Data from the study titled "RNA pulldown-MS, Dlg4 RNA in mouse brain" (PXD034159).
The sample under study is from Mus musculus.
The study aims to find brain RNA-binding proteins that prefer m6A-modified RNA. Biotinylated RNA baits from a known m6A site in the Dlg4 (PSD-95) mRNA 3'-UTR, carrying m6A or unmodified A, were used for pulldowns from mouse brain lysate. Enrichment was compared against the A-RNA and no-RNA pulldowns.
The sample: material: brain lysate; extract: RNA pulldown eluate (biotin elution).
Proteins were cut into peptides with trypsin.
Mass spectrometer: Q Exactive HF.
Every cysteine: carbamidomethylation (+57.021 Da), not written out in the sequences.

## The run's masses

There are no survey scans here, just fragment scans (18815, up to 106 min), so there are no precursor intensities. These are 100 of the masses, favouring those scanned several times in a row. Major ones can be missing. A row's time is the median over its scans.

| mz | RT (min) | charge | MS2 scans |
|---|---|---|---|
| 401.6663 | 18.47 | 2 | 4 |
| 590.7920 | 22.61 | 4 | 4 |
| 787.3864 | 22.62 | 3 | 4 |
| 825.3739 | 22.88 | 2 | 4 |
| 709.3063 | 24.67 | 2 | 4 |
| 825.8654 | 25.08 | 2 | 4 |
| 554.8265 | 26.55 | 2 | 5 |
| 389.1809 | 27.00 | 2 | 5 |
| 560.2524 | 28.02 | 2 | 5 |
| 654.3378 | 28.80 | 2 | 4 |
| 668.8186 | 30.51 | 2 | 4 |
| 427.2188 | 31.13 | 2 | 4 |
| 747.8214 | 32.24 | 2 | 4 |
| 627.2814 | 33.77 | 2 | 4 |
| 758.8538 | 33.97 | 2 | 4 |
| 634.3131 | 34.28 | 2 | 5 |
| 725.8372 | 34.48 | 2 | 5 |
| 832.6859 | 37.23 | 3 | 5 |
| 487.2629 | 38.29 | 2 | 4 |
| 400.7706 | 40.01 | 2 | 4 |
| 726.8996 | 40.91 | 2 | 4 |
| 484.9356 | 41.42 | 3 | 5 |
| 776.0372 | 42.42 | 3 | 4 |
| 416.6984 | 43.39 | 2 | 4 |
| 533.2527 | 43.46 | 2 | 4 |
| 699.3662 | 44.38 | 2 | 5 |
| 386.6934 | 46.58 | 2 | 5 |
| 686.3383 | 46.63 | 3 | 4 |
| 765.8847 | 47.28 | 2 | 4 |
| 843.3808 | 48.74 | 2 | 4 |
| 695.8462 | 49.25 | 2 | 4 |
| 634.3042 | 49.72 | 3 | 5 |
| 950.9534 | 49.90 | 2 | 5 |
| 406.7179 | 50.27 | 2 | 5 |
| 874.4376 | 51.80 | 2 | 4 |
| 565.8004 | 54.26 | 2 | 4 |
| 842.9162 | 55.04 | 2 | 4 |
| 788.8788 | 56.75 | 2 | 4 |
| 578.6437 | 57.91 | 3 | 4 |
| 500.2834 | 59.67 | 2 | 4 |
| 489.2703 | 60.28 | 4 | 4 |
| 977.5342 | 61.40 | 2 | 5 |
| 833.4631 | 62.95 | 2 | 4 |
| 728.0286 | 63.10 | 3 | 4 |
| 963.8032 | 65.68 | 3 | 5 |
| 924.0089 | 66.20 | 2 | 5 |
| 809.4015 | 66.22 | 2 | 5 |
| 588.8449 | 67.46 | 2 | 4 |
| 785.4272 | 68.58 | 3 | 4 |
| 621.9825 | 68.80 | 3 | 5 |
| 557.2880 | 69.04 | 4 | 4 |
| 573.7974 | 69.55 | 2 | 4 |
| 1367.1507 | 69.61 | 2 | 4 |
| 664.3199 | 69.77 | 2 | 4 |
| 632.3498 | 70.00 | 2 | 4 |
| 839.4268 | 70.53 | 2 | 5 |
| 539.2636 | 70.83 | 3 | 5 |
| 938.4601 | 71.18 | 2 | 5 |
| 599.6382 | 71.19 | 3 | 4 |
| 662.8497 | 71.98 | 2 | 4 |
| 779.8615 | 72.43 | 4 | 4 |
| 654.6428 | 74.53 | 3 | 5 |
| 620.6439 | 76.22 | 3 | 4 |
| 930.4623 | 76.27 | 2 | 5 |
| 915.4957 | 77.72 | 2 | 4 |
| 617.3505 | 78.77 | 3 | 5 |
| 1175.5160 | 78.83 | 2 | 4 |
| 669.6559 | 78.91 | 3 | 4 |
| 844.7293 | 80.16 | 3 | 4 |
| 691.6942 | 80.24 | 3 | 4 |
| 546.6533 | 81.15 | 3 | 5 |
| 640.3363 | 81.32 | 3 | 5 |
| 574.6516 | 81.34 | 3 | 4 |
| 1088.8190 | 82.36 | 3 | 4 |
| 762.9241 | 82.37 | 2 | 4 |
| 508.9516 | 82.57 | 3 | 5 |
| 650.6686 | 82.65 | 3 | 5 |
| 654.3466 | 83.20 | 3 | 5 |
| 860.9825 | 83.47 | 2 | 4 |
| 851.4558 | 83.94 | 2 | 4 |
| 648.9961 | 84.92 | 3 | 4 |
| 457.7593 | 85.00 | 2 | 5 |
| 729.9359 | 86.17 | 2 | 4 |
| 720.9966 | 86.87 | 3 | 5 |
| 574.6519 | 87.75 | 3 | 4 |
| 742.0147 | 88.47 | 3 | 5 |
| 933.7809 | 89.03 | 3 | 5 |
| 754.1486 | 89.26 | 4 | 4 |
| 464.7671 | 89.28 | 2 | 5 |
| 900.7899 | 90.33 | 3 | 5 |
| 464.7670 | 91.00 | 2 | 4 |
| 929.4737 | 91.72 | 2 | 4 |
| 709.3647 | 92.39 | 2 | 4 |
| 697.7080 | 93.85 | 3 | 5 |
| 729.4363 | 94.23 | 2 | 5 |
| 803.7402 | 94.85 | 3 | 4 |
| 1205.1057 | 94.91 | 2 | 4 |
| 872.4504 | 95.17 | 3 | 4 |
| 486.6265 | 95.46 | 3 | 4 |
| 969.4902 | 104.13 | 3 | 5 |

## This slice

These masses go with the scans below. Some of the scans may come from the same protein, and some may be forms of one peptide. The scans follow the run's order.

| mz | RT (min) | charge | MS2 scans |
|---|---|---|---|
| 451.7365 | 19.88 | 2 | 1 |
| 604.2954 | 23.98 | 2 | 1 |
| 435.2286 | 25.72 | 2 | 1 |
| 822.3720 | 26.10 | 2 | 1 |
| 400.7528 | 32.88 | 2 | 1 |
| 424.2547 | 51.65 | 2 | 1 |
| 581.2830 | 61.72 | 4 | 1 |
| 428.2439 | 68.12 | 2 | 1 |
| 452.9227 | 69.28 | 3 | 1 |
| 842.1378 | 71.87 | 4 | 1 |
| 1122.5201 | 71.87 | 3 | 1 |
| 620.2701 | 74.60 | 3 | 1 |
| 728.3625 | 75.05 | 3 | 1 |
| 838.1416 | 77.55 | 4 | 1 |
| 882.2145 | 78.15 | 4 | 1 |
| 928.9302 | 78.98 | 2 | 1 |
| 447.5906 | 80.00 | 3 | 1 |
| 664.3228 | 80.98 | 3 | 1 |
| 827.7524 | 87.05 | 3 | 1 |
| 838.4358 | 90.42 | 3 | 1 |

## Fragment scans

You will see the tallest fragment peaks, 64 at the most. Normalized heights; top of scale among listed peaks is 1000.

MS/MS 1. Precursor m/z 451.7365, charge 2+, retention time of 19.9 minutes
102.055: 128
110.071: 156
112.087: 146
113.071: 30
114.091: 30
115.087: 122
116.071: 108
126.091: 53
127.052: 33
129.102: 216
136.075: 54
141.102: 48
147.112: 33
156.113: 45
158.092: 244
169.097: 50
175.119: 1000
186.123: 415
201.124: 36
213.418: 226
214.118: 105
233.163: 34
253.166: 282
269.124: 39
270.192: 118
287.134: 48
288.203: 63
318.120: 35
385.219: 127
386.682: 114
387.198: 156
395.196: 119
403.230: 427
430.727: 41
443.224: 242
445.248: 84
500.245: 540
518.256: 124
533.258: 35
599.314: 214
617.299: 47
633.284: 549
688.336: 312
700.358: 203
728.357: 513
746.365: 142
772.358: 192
ID: IRDDDLR
Confidence: 99%
Could also be: -
Assignments:
y1	175.119
y2	288.203
y3	403.230
y4	518.256
y5	633.284
y6^2+	395.196
b2	270.192
b3	385.219
b4	500.245
b6	728.357
y1-17	158.092
y6-17	772.358
y6-17^2+	386.682
b2-17	253.166
a6	700.358
precursor-17^2+	443.224
immonium R-17	112.087

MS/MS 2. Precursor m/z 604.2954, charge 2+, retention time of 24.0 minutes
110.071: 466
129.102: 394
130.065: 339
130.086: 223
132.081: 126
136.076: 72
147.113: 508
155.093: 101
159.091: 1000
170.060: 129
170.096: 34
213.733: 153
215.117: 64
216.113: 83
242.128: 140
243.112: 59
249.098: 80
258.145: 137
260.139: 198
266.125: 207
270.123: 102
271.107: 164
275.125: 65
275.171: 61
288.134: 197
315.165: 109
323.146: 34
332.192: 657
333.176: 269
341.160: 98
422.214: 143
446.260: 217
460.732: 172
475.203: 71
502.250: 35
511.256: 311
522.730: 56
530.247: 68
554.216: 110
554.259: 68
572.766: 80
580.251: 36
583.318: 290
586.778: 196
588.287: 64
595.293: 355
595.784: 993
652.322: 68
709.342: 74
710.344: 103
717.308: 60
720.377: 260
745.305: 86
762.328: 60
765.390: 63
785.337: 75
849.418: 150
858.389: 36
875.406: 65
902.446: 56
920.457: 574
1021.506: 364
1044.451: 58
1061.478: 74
ID: WTAEHHLGEK
Confidence: 99%
Could also be: -
Assignments:
y1	147.113
y3	333.176
y4	446.260
y5	583.318
y6	720.377
y7	849.418
y8	920.457
y8^2+	460.732
y9	1021.506
y9^2+	511.256
b2	288.134
b6	762.328
b7	875.406
b9	1061.478
y1-18	129.102
y1-17	130.086
y2-18	258.145
y3-18	315.165
y8-18	902.446
y9-18^2+	502.250
b2-18	270.123
b3-18	341.160
a2	260.139
precursor-18^2+	595.293
precursor-17^2+	595.784
internal HH	275.125
internal AEHH	475.203
immonium H	110.071
immonium W	159.091

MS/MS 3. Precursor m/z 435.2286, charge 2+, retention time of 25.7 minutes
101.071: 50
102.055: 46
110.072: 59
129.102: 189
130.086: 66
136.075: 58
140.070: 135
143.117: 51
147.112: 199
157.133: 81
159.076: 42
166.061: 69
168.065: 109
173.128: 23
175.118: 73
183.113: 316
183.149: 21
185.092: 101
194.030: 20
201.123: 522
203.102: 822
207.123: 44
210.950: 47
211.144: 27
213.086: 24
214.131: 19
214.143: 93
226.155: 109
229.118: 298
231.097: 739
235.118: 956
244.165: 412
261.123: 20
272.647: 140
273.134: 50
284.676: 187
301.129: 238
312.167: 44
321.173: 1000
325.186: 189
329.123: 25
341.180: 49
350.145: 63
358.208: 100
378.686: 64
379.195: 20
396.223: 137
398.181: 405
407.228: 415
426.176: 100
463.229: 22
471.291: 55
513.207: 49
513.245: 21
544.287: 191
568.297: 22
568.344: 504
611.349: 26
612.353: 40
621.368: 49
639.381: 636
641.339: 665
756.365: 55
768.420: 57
ID: LDPHYPK
Confidence: 99%
Could also be: -
Assignments:
y1	147.112
y2	244.165
y3	407.228
y4	544.287
y4^2+	272.647
y5	641.339
y5^2+	321.173
y6	756.365
y6^2+	378.686
b2	229.118
b4	463.229
y1-18	129.102
y1-17	130.086
y2-18	226.155
a2	201.123
internal DPH	350.145
internal PHY	398.181
internal DPHY	513.207
immonium H	110.072
immonium Y	136.075

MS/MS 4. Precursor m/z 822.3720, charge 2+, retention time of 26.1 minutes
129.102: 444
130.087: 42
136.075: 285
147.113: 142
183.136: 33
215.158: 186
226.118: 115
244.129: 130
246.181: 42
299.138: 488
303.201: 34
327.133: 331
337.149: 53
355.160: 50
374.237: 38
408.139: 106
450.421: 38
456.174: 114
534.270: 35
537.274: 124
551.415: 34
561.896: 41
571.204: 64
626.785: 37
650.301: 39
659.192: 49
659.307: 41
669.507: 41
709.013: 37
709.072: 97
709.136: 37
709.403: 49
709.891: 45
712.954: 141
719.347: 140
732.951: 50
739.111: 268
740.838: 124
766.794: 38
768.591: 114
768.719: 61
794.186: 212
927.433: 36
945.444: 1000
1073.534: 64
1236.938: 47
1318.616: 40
ID: YYEDKPEGGACAGVK
Confidence: 99%
Could also be: -
Assignments:
y1	147.113
y2	246.181
y3	303.201
y4	374.237
y5	534.270
y8	719.347
y10	945.444
y11	1073.534
y11^2+	537.274
y13^2+	659.307
y14^2+	740.838
b2	327.133
b3	456.174
b4	571.204
y1-18	129.102
y1-17	130.087
y10-18	927.433
y13-18^2+	650.301
a2	299.138
internal DK	244.129
internal YED	408.139
immonium Y	136.075

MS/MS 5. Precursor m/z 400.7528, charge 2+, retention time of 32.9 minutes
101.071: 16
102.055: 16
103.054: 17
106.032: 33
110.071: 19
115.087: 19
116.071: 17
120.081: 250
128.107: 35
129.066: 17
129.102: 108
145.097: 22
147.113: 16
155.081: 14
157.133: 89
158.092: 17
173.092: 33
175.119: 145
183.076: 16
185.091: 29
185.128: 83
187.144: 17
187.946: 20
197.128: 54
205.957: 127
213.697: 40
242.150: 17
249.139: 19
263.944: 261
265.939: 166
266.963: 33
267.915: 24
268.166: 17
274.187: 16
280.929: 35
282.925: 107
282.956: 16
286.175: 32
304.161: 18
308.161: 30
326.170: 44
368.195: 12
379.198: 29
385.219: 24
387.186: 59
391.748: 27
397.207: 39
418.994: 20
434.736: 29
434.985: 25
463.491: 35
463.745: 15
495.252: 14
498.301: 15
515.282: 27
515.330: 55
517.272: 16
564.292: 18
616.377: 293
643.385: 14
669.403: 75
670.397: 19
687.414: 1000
ID: IATGGLLR
Confidence: 70%
Could also be: LTALQVR (25%)
Assignments for the leading candidate:
y1	175.119
y5	515.330
y6	616.377
y7	687.414
b2	185.128
b3	286.175
y1-17	158.092
y5-17	498.301
y7-18	669.403
b3-18	268.166
a2	157.133
precursor-18^2+	391.748
internal AT-28	145.097
internal AT-18	155.081
internal AT	173.092

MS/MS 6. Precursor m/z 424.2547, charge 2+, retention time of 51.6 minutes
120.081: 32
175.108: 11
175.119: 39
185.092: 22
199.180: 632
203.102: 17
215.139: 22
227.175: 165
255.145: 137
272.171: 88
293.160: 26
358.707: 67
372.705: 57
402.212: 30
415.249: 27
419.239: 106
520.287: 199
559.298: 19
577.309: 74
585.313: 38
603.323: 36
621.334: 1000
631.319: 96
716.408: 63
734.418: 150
ID: LLTTPFR
Confidence: 90%
Could also be: LLTTFPR (5%)
Assignments for the leading candidate:
y1	175.119
y3	419.239
y4	520.287
y5	621.334
y6	734.418
b2	227.175
y3-17	402.212
y5-18	603.323
y6-18	716.408
y6-18^2+	358.707
a2	199.180
precursor-18^2+	415.249
internal TT-28	175.108
internal TT-18	185.092
internal TT	203.102
internal LT	215.139
immonium F	120.081

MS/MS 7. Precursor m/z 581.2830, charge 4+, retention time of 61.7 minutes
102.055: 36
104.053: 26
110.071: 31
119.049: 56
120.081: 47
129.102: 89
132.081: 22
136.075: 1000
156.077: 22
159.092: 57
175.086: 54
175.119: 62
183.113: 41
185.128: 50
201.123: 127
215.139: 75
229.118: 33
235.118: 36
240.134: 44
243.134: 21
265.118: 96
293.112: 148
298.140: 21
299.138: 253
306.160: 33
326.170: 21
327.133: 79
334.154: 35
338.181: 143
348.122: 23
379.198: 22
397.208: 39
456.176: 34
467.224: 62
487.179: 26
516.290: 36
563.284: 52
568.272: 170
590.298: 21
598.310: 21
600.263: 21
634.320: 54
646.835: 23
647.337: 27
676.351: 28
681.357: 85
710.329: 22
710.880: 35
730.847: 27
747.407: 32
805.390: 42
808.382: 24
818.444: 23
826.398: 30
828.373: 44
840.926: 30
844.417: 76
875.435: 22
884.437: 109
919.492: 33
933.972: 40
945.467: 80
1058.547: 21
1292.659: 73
ID: YYEVSMEKPHLTYLTEYR
Confidence: 99%
Could also be: -
Assignments:
y1	175.119
y2	338.181
y3	467.224
y4	568.272
y5	681.357
y6	844.417
y7	945.467
y8	1058.547
y9^2+	598.310
y10	1292.659
y10^2+	646.835
y11^2+	710.880
y13^2+	840.926
y14^2+	884.437
y15^2+	933.972
b2	327.133
b3	456.176
y14-18^2+	875.435
b12-18^2+	730.847
a2	299.138
internal EV-28	201.123
internal LT	215.139
internal EV	229.118
internal PH	235.118
internal TY	265.118
internal YE	293.112
internal SME	348.122
immonium E	102.055
immonium M	104.053
immonium H	110.071
immonium Y	136.075
y10^2+ isotope	647.337

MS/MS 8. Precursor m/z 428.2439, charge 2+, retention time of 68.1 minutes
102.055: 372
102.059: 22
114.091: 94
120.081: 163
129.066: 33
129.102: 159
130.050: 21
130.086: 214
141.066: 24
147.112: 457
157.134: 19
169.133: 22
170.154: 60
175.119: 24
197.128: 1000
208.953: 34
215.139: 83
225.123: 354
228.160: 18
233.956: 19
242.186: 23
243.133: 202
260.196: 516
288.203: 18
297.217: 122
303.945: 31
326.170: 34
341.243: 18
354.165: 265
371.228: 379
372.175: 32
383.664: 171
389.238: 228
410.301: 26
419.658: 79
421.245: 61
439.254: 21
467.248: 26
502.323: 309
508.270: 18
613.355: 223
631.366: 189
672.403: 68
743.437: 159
ID: (pyro)-QLELEIK
Confidence: 50%
Could also be: (pyro)-QLELELK (50%)
Assignments for the leading candidate:
y1	147.112
y2	260.196
y3	389.238
y4	502.323
y5	631.366
b2	225.123
b3	354.165
b4	467.248
y1-18	129.102
y1-17	130.086
y2-18	242.186
y3-18	371.228
y5-18	613.355
a2	197.128
a3	326.170
a4	439.254
internal LE-28	215.139
internal LE	243.133
internal ELE	372.175
immonium E	102.055

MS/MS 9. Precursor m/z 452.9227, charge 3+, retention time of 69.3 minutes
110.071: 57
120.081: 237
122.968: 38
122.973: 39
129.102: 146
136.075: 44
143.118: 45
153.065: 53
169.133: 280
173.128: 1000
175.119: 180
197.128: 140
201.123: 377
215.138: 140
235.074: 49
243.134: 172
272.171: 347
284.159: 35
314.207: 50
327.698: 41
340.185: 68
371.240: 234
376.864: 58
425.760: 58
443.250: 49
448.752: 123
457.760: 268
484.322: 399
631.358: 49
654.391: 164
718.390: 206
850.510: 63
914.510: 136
ID: SLIEPVSM(ox)IVPR
Confidence: 99%
Could also be: -
Assignments:
y1	175.119
y2	272.171
y3	371.240
y4	484.322
y5	631.358
y6	718.390
y8	914.510
y8^2+	457.760
b2	201.123
b3	314.207
b4	443.250
y6-64	654.391
y8-64	850.510
y8-64^2+	425.760
y8-18^2+	448.752
a2	173.128
internal PV-28	169.133
internal PV	197.128
internal IE-28	215.138
internal SM(ox)	235.074
internal IE	243.134
internal PVS	284.159
internal IEP	340.185

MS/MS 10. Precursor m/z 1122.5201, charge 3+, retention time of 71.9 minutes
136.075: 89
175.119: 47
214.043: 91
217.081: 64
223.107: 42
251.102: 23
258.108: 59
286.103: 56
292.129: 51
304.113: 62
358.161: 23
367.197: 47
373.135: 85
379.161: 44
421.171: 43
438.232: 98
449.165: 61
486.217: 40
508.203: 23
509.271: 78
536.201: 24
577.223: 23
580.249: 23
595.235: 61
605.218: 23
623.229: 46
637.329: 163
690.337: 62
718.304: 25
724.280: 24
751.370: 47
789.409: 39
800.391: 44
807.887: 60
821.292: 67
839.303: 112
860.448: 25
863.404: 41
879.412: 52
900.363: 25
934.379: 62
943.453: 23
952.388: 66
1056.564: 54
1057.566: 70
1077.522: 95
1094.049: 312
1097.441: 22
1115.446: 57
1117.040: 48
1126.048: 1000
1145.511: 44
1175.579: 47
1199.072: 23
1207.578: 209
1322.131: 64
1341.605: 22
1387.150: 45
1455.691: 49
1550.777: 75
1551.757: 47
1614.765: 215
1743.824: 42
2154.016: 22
ID: SESYQEDIYPPTAAAQPSLTAHEWLSGM(ox)NR
Confidence: 90%
Could also be: -
Assignments:
y1	175.119
y5	580.249
y7	879.412
y9	1145.511
y14	1614.765
y14^2+	807.887
y20^2+	1077.522
y21^2+	1126.048
y22^2+	1207.578
b2	217.081
b3	304.113
b5	595.235
b6	724.280
b7	839.303
b8	952.388
b9	1115.446
y14-64	1550.777
y15-17^2+	863.404
y21-64^2+	1094.049
y21-18^2+	1117.040
y22-64^2+	1175.579
y22-17^2+	1199.072
b3-18	286.103
b4-18	449.165
b5-18	577.223
b7-18	821.292
b8-18	934.379
b9-18	1097.441
internal SY-28	223.107
internal SY	251.102
internal QE	258.108
internal YQ	292.129
internal EDI	358.161
internal PPTA	367.197
internal QED	373.135
internal SYQ	379.161
internal YQE	421.171
internal PPTAA	438.232
internal QEDI	486.217
internal ESYQ	508.203
internal PPTAAA	509.271
internal YQED	536.201
immonium Y	136.075

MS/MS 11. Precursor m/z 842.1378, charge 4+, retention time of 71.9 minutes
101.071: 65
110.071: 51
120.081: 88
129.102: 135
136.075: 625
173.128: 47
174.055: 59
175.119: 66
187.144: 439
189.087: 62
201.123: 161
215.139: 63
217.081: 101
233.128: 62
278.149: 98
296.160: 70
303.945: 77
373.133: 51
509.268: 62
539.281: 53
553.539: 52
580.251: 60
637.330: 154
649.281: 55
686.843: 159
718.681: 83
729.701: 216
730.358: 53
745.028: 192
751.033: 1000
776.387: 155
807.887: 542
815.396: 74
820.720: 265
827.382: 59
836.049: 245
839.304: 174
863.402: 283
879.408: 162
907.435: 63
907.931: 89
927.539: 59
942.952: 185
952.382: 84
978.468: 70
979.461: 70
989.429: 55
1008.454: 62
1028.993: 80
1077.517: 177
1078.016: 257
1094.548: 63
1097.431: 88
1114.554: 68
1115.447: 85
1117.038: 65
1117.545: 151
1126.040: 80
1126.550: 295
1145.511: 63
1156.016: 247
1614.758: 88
The same neutral mass as scan 10, at another charge and at about the same time. The peaks in common include that scan's y1, y5, y7, y9, y14, y14^2+, y20^2+ and y21^2+.
ID: SESYQEDIYPPTAAAQPSLTAHEWLSGM(ox)NR
Confidence: 99%
Could also be: -
Assignments:
y1	175.119
y5	580.251
y7	879.408
y8	1008.454
y9	1145.511
y14	1614.758
y14^2+	807.887
y16^2+	907.435
y17^2+	942.952
y18^2+	978.468
y19^2+	1028.993
y20^2+	1077.517
y20^3+	718.681
y21^2+	1126.040
y21^3+	751.033
b2	217.081
b7	839.304
b8	952.382
b9	1115.447
y15-17^2+	863.402
y21-18^2+	1117.038
y21-17^2+	1117.545
b9-18	1097.431
a2	189.087
internal SL-28	173.128
internal LT-28	187.144
internal SL	201.123
internal LT	215.139
internal PPT-18	278.149
internal PPT	296.160
internal QED	373.133
internal PPTAAA	509.268
immonium Q	101.071
immonium H	110.071
immonium Y	136.075
y16^2+ isotope	907.931
y20^2+ isotope	1078.016

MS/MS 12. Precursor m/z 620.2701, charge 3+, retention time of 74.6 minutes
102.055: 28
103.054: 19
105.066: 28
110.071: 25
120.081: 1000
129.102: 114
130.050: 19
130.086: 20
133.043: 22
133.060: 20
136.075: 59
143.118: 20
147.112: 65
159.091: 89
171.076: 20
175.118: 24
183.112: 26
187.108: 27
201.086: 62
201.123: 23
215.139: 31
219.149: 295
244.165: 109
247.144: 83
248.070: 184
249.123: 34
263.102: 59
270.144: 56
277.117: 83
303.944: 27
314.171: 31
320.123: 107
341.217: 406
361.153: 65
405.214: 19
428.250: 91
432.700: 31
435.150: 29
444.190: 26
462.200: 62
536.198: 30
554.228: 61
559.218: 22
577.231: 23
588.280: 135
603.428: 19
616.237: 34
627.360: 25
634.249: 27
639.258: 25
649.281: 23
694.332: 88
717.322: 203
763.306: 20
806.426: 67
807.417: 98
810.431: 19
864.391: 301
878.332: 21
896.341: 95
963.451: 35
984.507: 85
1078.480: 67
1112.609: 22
ID: SCLTN(deam)GFDVFECSPPK
Confidence: 99%
Could also be: -
Assignments:
y1	147.112
y2	244.165
y3	341.217
y4	428.250
y5	588.280
y6	717.322
y7	864.391
y7^2+	432.700
y8	963.451
y9	1078.480
b2	248.070
b3	361.153
b4	462.200
b5	577.231
b6	634.249
b8	896.341
y1-18	129.102
y1-17	130.086
b4-18	444.190
b5-18	559.218
b6-18	616.237
b7-18	763.306
b8-18	878.332
internal LT	215.139
internal VF-28	219.149
internal VF	247.144
internal FE-28	249.123
internal FD	263.102
internal FE	277.117
internal N(deam)GF	320.123
internal N(deam)GFD	435.150
immonium E	102.055
immonium F	120.081
immonium C(cam)	133.043

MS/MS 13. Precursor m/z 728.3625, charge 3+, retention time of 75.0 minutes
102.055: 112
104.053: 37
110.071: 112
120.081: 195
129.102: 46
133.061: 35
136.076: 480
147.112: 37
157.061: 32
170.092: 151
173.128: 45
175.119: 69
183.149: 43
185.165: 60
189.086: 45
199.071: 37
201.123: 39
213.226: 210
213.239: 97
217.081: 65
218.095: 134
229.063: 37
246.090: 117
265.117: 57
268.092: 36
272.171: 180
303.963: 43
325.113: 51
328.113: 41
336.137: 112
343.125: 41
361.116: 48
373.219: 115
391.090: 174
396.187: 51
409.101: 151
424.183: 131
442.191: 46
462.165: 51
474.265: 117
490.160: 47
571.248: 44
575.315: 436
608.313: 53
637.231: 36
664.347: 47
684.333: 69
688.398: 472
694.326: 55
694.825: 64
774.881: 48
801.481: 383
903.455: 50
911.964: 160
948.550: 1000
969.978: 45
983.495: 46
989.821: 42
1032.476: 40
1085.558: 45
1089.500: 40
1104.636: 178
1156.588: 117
ID: no peptide assigned

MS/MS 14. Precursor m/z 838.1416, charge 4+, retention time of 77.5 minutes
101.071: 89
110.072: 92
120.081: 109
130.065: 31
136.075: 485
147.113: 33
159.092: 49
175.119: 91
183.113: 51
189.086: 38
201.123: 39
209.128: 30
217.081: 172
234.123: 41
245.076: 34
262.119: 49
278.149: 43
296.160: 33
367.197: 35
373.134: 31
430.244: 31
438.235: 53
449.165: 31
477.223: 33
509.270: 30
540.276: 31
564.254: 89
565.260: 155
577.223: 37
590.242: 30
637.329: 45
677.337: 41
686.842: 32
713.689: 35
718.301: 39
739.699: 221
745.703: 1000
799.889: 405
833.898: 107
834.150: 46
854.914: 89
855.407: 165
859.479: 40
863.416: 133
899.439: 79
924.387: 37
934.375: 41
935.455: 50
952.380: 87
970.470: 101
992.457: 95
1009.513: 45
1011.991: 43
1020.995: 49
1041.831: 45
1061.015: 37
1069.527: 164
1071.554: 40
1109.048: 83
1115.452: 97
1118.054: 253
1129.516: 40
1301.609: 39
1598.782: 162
Compared with scan 11, the neutral mass is about 15.98 Da lighter. Recurring here: that scan's b2, b8, b9 and y1. Moved by the same mass: scan 11's y5 to 564.254, y7 to 863.416, y8 to 992.457, y9 to 1129.516, y14 to 1598.782.
ID: SESYQEDIYPPTAAAQPSLTAHEWLSGMNR
Confidence: 99%
Could also be: -
Assignments:
y1	175.119
y4	477.223
y5	564.254
y6	677.337
y7	863.416
y8	992.457
y9	1129.516
y9^2+	565.260
y11	1301.609
y14	1598.782
y14^2+	799.889
y16^2+	899.439
y18^2+	970.470
y19^2+	1020.995
y20^2+	1069.527
y21^2+	1118.054
y21^3+	745.703
b2	217.081
b8	952.380
b9	1115.452
y15-18^2+	854.914
y15-17^2+	855.407
y19-18^2+	1011.991
y20-17^2+	1061.015
y21-18^2+	1109.048
b4-18	449.165
b5-18	577.223
b8-18	934.375
a2	189.086
a8	924.387
internal SL-18	183.113
internal SL	201.123
internal ED	245.076
internal PPT-18	278.149
internal PPT	296.160
internal PPTA	367.197
internal QED	373.134
internal PPTAA	438.235
internal PPTAAA	509.270
internal PTAAAQ	540.276
immonium Q	101.071
immonium H	110.072
immonium Y	136.075
immonium W	159.092

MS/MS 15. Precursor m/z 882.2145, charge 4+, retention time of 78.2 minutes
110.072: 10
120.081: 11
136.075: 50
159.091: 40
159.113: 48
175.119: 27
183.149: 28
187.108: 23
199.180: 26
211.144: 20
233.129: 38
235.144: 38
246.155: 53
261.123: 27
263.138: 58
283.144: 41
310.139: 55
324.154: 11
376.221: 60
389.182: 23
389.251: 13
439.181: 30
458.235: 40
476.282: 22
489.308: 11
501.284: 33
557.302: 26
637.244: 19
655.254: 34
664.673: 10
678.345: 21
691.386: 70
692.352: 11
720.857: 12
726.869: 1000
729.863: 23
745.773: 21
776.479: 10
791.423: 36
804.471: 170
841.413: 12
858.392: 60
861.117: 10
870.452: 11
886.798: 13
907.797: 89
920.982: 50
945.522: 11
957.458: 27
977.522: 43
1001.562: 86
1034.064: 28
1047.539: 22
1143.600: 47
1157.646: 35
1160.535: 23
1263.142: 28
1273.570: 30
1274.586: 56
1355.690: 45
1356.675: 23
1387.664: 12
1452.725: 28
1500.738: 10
ID: unassigned

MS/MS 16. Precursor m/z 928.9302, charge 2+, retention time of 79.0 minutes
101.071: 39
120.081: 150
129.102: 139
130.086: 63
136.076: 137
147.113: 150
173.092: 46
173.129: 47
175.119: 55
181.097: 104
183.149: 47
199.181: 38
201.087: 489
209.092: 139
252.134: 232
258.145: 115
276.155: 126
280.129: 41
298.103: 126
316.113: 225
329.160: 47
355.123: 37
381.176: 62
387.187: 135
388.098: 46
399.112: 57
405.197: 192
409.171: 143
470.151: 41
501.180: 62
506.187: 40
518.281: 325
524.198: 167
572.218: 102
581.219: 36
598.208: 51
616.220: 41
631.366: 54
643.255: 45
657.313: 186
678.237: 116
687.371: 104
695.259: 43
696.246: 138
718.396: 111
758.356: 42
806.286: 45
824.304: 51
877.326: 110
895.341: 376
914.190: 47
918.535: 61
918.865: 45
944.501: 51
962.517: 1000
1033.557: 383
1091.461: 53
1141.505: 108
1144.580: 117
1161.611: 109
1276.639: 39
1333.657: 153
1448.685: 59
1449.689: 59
ID: (pyro)-QPAEDGDQAPFSLLEEK
Confidence: 99%
Could also be: -
Assignments:
y1	147.113
y2	276.155
y3	405.197
y4	518.281
y5	631.366
y6	718.396
y8	962.517
y9	1033.557
y10	1161.611
y11	1276.639
y12	1333.657
y13	1448.685
b2	209.092
b3	280.129
b4	409.171
b5	524.198
b6	581.219
b7	696.246
b8	824.304
b9	895.341
y1-18	129.102
y1-17	130.086
y2-18	258.145
y3-18	387.187
y8-18	944.501
y10-17	1144.580
b5-18	506.187
b7-18	678.237
b9-18	877.326
a2	181.097
a3	252.134
a4	381.176
internal AE-28	173.092
internal AE	201.087
internal AED-18	298.103
internal AED	316.113
internal PFSLLE	687.371
immonium Q	101.071
immonium F	120.081
y13 isotope	1449.689

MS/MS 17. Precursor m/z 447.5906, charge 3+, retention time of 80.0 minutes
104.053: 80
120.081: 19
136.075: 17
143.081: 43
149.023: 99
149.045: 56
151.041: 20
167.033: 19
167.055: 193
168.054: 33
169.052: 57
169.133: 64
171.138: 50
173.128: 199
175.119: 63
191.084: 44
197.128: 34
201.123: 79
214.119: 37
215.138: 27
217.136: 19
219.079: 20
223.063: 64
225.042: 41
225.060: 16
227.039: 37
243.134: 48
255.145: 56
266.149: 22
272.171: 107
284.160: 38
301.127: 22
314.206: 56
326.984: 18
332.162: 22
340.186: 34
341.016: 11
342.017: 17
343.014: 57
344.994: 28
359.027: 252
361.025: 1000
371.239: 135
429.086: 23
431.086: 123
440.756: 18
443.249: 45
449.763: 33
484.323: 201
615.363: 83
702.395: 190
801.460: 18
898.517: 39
Relative to scan 9, this peptide measures about 16.00 Da lighter. The peaks in common include scan 9's b2, b3, b4, y1, y2, y3 and y4. Moved by the same mass, divided by the ion's charge: that scan's y5 to 615.363, y6 to 702.395, y8 to 898.517, y8^2+ to 449.763.
ID: SLIEPVSMIVPR
Confidence: 99%
Could also be: -
Assignments:
y1	175.119
y2	272.171
y3	371.239
y4	484.323
y5	615.363
y6	702.395
y7	801.460
y8	898.517
y8^2+	449.763
b2	201.123
b3	314.206
b4	443.249
y2-17	255.145
y8-18^2+	440.756
a2	173.128
internal PVS-18	266.149
internal PVS	284.160
internal SMI	332.162
internal IEP	340.186
immonium M	104.053

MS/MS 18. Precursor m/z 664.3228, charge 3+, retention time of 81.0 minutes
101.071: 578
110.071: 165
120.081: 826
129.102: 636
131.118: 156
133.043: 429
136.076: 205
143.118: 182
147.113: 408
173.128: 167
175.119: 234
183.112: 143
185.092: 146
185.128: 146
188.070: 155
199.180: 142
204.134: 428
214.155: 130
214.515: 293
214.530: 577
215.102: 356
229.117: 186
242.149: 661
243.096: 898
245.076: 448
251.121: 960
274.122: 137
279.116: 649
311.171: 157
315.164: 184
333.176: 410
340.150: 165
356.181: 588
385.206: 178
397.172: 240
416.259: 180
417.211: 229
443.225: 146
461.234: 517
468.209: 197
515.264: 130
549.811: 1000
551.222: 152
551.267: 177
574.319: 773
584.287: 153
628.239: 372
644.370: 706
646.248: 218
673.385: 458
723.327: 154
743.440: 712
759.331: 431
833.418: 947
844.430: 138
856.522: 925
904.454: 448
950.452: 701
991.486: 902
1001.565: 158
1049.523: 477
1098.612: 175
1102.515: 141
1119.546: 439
ID: EDLGACLLQSACVLQEGK
Confidence: 99%
Could also be: -
Assignments:
y1	147.113
y2	204.134
y3	333.176
y4	461.234
y5	574.319
y6	673.385
y7	833.418
y7^2+	417.211
y8	904.454
y9	991.486
y10	1119.546
b2	245.076
b6	646.248
b7	759.331
y1-18	129.102
y3-18	315.164
y4-18	443.225
y10-17	1102.515
y10-18^2+	551.267
b3-18	340.150
b4-18	397.172
b5-18	468.209
b6-18	628.239
internal LGA	242.149
internal CLLQ	515.264
immonium Q	101.071
immonium C(cam)	133.043

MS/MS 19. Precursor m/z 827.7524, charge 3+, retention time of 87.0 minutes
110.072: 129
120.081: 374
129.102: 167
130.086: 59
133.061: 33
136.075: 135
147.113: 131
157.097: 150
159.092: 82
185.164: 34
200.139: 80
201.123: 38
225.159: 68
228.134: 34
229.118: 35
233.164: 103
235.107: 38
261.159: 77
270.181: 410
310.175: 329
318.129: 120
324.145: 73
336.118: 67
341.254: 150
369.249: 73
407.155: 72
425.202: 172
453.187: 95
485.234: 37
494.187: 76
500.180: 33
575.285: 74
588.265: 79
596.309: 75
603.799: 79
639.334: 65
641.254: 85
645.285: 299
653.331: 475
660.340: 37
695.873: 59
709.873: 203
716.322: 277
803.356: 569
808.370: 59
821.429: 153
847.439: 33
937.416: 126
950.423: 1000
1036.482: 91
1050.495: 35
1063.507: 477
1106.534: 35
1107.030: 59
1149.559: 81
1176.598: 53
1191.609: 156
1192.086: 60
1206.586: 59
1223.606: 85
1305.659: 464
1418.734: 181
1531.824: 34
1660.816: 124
ID: VGLVEWHPTTANILFSAGYDYK
Confidence: 99%
Could also be: -
Assignments:
y1	147.113
y2	310.175
y3	425.202
y4	588.265
y5	645.285
y6	716.322
y7	803.356
y8	950.423
y9	1063.507
y10	1176.598
y15	1660.816
y19^2+	1106.534
b2	157.097
b3	270.181
b4	369.249
b7	821.429
b11	1191.609
b11^2+	596.309
b12	1305.659
b12^2+	653.331
b13	1418.734
b13^2+	709.873
b14	1531.824
y1-17	130.086
a2	129.102
a4	341.254
internal NI-28	200.139
internal VE-28	201.123
internal NI	228.134
internal VE	229.118
internal LF-28	233.164
internal FS	235.107
internal LF	261.159
internal WH	324.145
internal GYD	336.118
internal AGYD	407.155
internal EWH	453.187
internal PTTAN	485.234
immonium H	110.072
immonium F	120.081
immonium Y	136.075
immonium W	159.092
y19^2+ isotope	1107.030

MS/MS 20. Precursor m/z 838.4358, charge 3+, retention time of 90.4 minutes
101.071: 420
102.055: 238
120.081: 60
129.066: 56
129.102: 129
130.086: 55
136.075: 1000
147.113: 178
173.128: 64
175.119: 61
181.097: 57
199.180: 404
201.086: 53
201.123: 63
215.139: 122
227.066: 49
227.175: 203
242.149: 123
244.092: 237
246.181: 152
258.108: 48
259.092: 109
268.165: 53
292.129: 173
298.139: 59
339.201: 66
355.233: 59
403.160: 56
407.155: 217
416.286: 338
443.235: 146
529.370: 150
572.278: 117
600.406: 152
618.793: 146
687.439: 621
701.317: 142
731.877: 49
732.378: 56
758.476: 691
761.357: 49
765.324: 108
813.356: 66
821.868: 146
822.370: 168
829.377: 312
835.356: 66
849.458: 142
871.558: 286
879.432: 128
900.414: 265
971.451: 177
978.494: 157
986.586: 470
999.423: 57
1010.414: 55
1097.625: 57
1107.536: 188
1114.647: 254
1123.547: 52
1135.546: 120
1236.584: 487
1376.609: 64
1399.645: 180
ID: ILQNSHGVEEEYQDLASALGLVK
Confidence: 99%
Could also be: -
Assignments:
y1	147.113
y2	246.181
y4	416.286
y5	529.370
y6	600.406
y7	687.439
y8	758.476
y9	871.558
y10	986.586
y11	1114.647
b2	227.175
b3	355.233
b8	849.458
b9	978.494
b10	1107.536
b11	1236.584
b11^2+	618.793
b12	1399.645
b14^2+	821.868
y1-18	129.102
y1-17	130.086
y11-17	1097.625
y21-17^2+	1135.546
b7-18	732.378
b14-17^2+	813.356
a2	199.180
internal LQ	242.149
internal QD	244.092
internal EE	259.092
internal YQ	292.129
internal YQD	407.155
immonium Q	101.071
immonium E	102.055
immonium Y	136.075
b14^2+ isotope	822.370

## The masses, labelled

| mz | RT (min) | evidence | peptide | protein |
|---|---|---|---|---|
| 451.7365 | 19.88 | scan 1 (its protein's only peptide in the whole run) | IRDDDLR | Acer1 (rests on one peptide) |
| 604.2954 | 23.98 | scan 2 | WTAEHHLGEK | Coro2a |
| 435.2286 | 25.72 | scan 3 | LDPHYPK | Coro2a |
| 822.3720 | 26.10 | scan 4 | YYEDKPEGGACAGVK | Coa5 |
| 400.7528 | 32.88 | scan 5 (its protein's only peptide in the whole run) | IATGGLLR (uncertain) | Tmem200c, if the peptide is right (rests on one peptide) |
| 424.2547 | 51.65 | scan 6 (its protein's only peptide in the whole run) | LLTTPFR | Plxnb3 (rests on one peptide) |
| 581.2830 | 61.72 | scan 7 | YYEVSMEKPHLTYLTEYR | Coro2a |
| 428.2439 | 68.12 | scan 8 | (pyro)-QLELEIK (I or L uncertain) | Coro2a (or a close relative) |
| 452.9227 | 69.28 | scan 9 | SLIEPVSM(ox)IVPR | Coro2a |
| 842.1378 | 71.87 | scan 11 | SESYQEDIYPPTAAAQPSLTAHEWLSGM(ox)NR | Coro2a |
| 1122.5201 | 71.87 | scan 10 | SESYQEDIYPPTAAAQPSLTAHEWLSGM(ox)NR | Coro2a |
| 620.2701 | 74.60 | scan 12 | SCLTN(deam)GFDVFECSPPK | Coro2a |
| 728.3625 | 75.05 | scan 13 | unknown | - |
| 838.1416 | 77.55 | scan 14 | SESYQEDIYPPTAAAQPSLTAHEWLSGMNR | Coro2a |
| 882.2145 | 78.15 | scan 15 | unknown | - |
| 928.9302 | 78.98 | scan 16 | (pyro)-QPAEDGDQAPFSLLEEK | Coro2a |
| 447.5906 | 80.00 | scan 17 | SLIEPVSMIVPR | Coro2a |
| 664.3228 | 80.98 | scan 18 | EDLGACLLQSACVLQEGK | Coa5 |
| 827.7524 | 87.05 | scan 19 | VGLVEWHPTTANILFSAGYDYK | Coro2a |
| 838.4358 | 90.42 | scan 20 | ILQNSHGVEEEYQDLASALGLVK | Arhgef2 |

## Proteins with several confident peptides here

- Scans 2, 3, 7, 8, 9, 10, 11, 12, 14, 16, 17 and 19: 9 peptides of Coronin-2A (Coro2a, Q8C0P5). These scans cover residues 71-77, 135-156, 297-314, 348-359, 361-390, 432-448, 452-477 and 509-515 of its 524 residues. 1 of the peptides could also come from a close relative.
- Scans 4 and 18: 2 peptides of Cytochrome c oxidase assembly factor 5 (Coa5, Q99M07). These scans cover residues 4-36 of its 74 residues.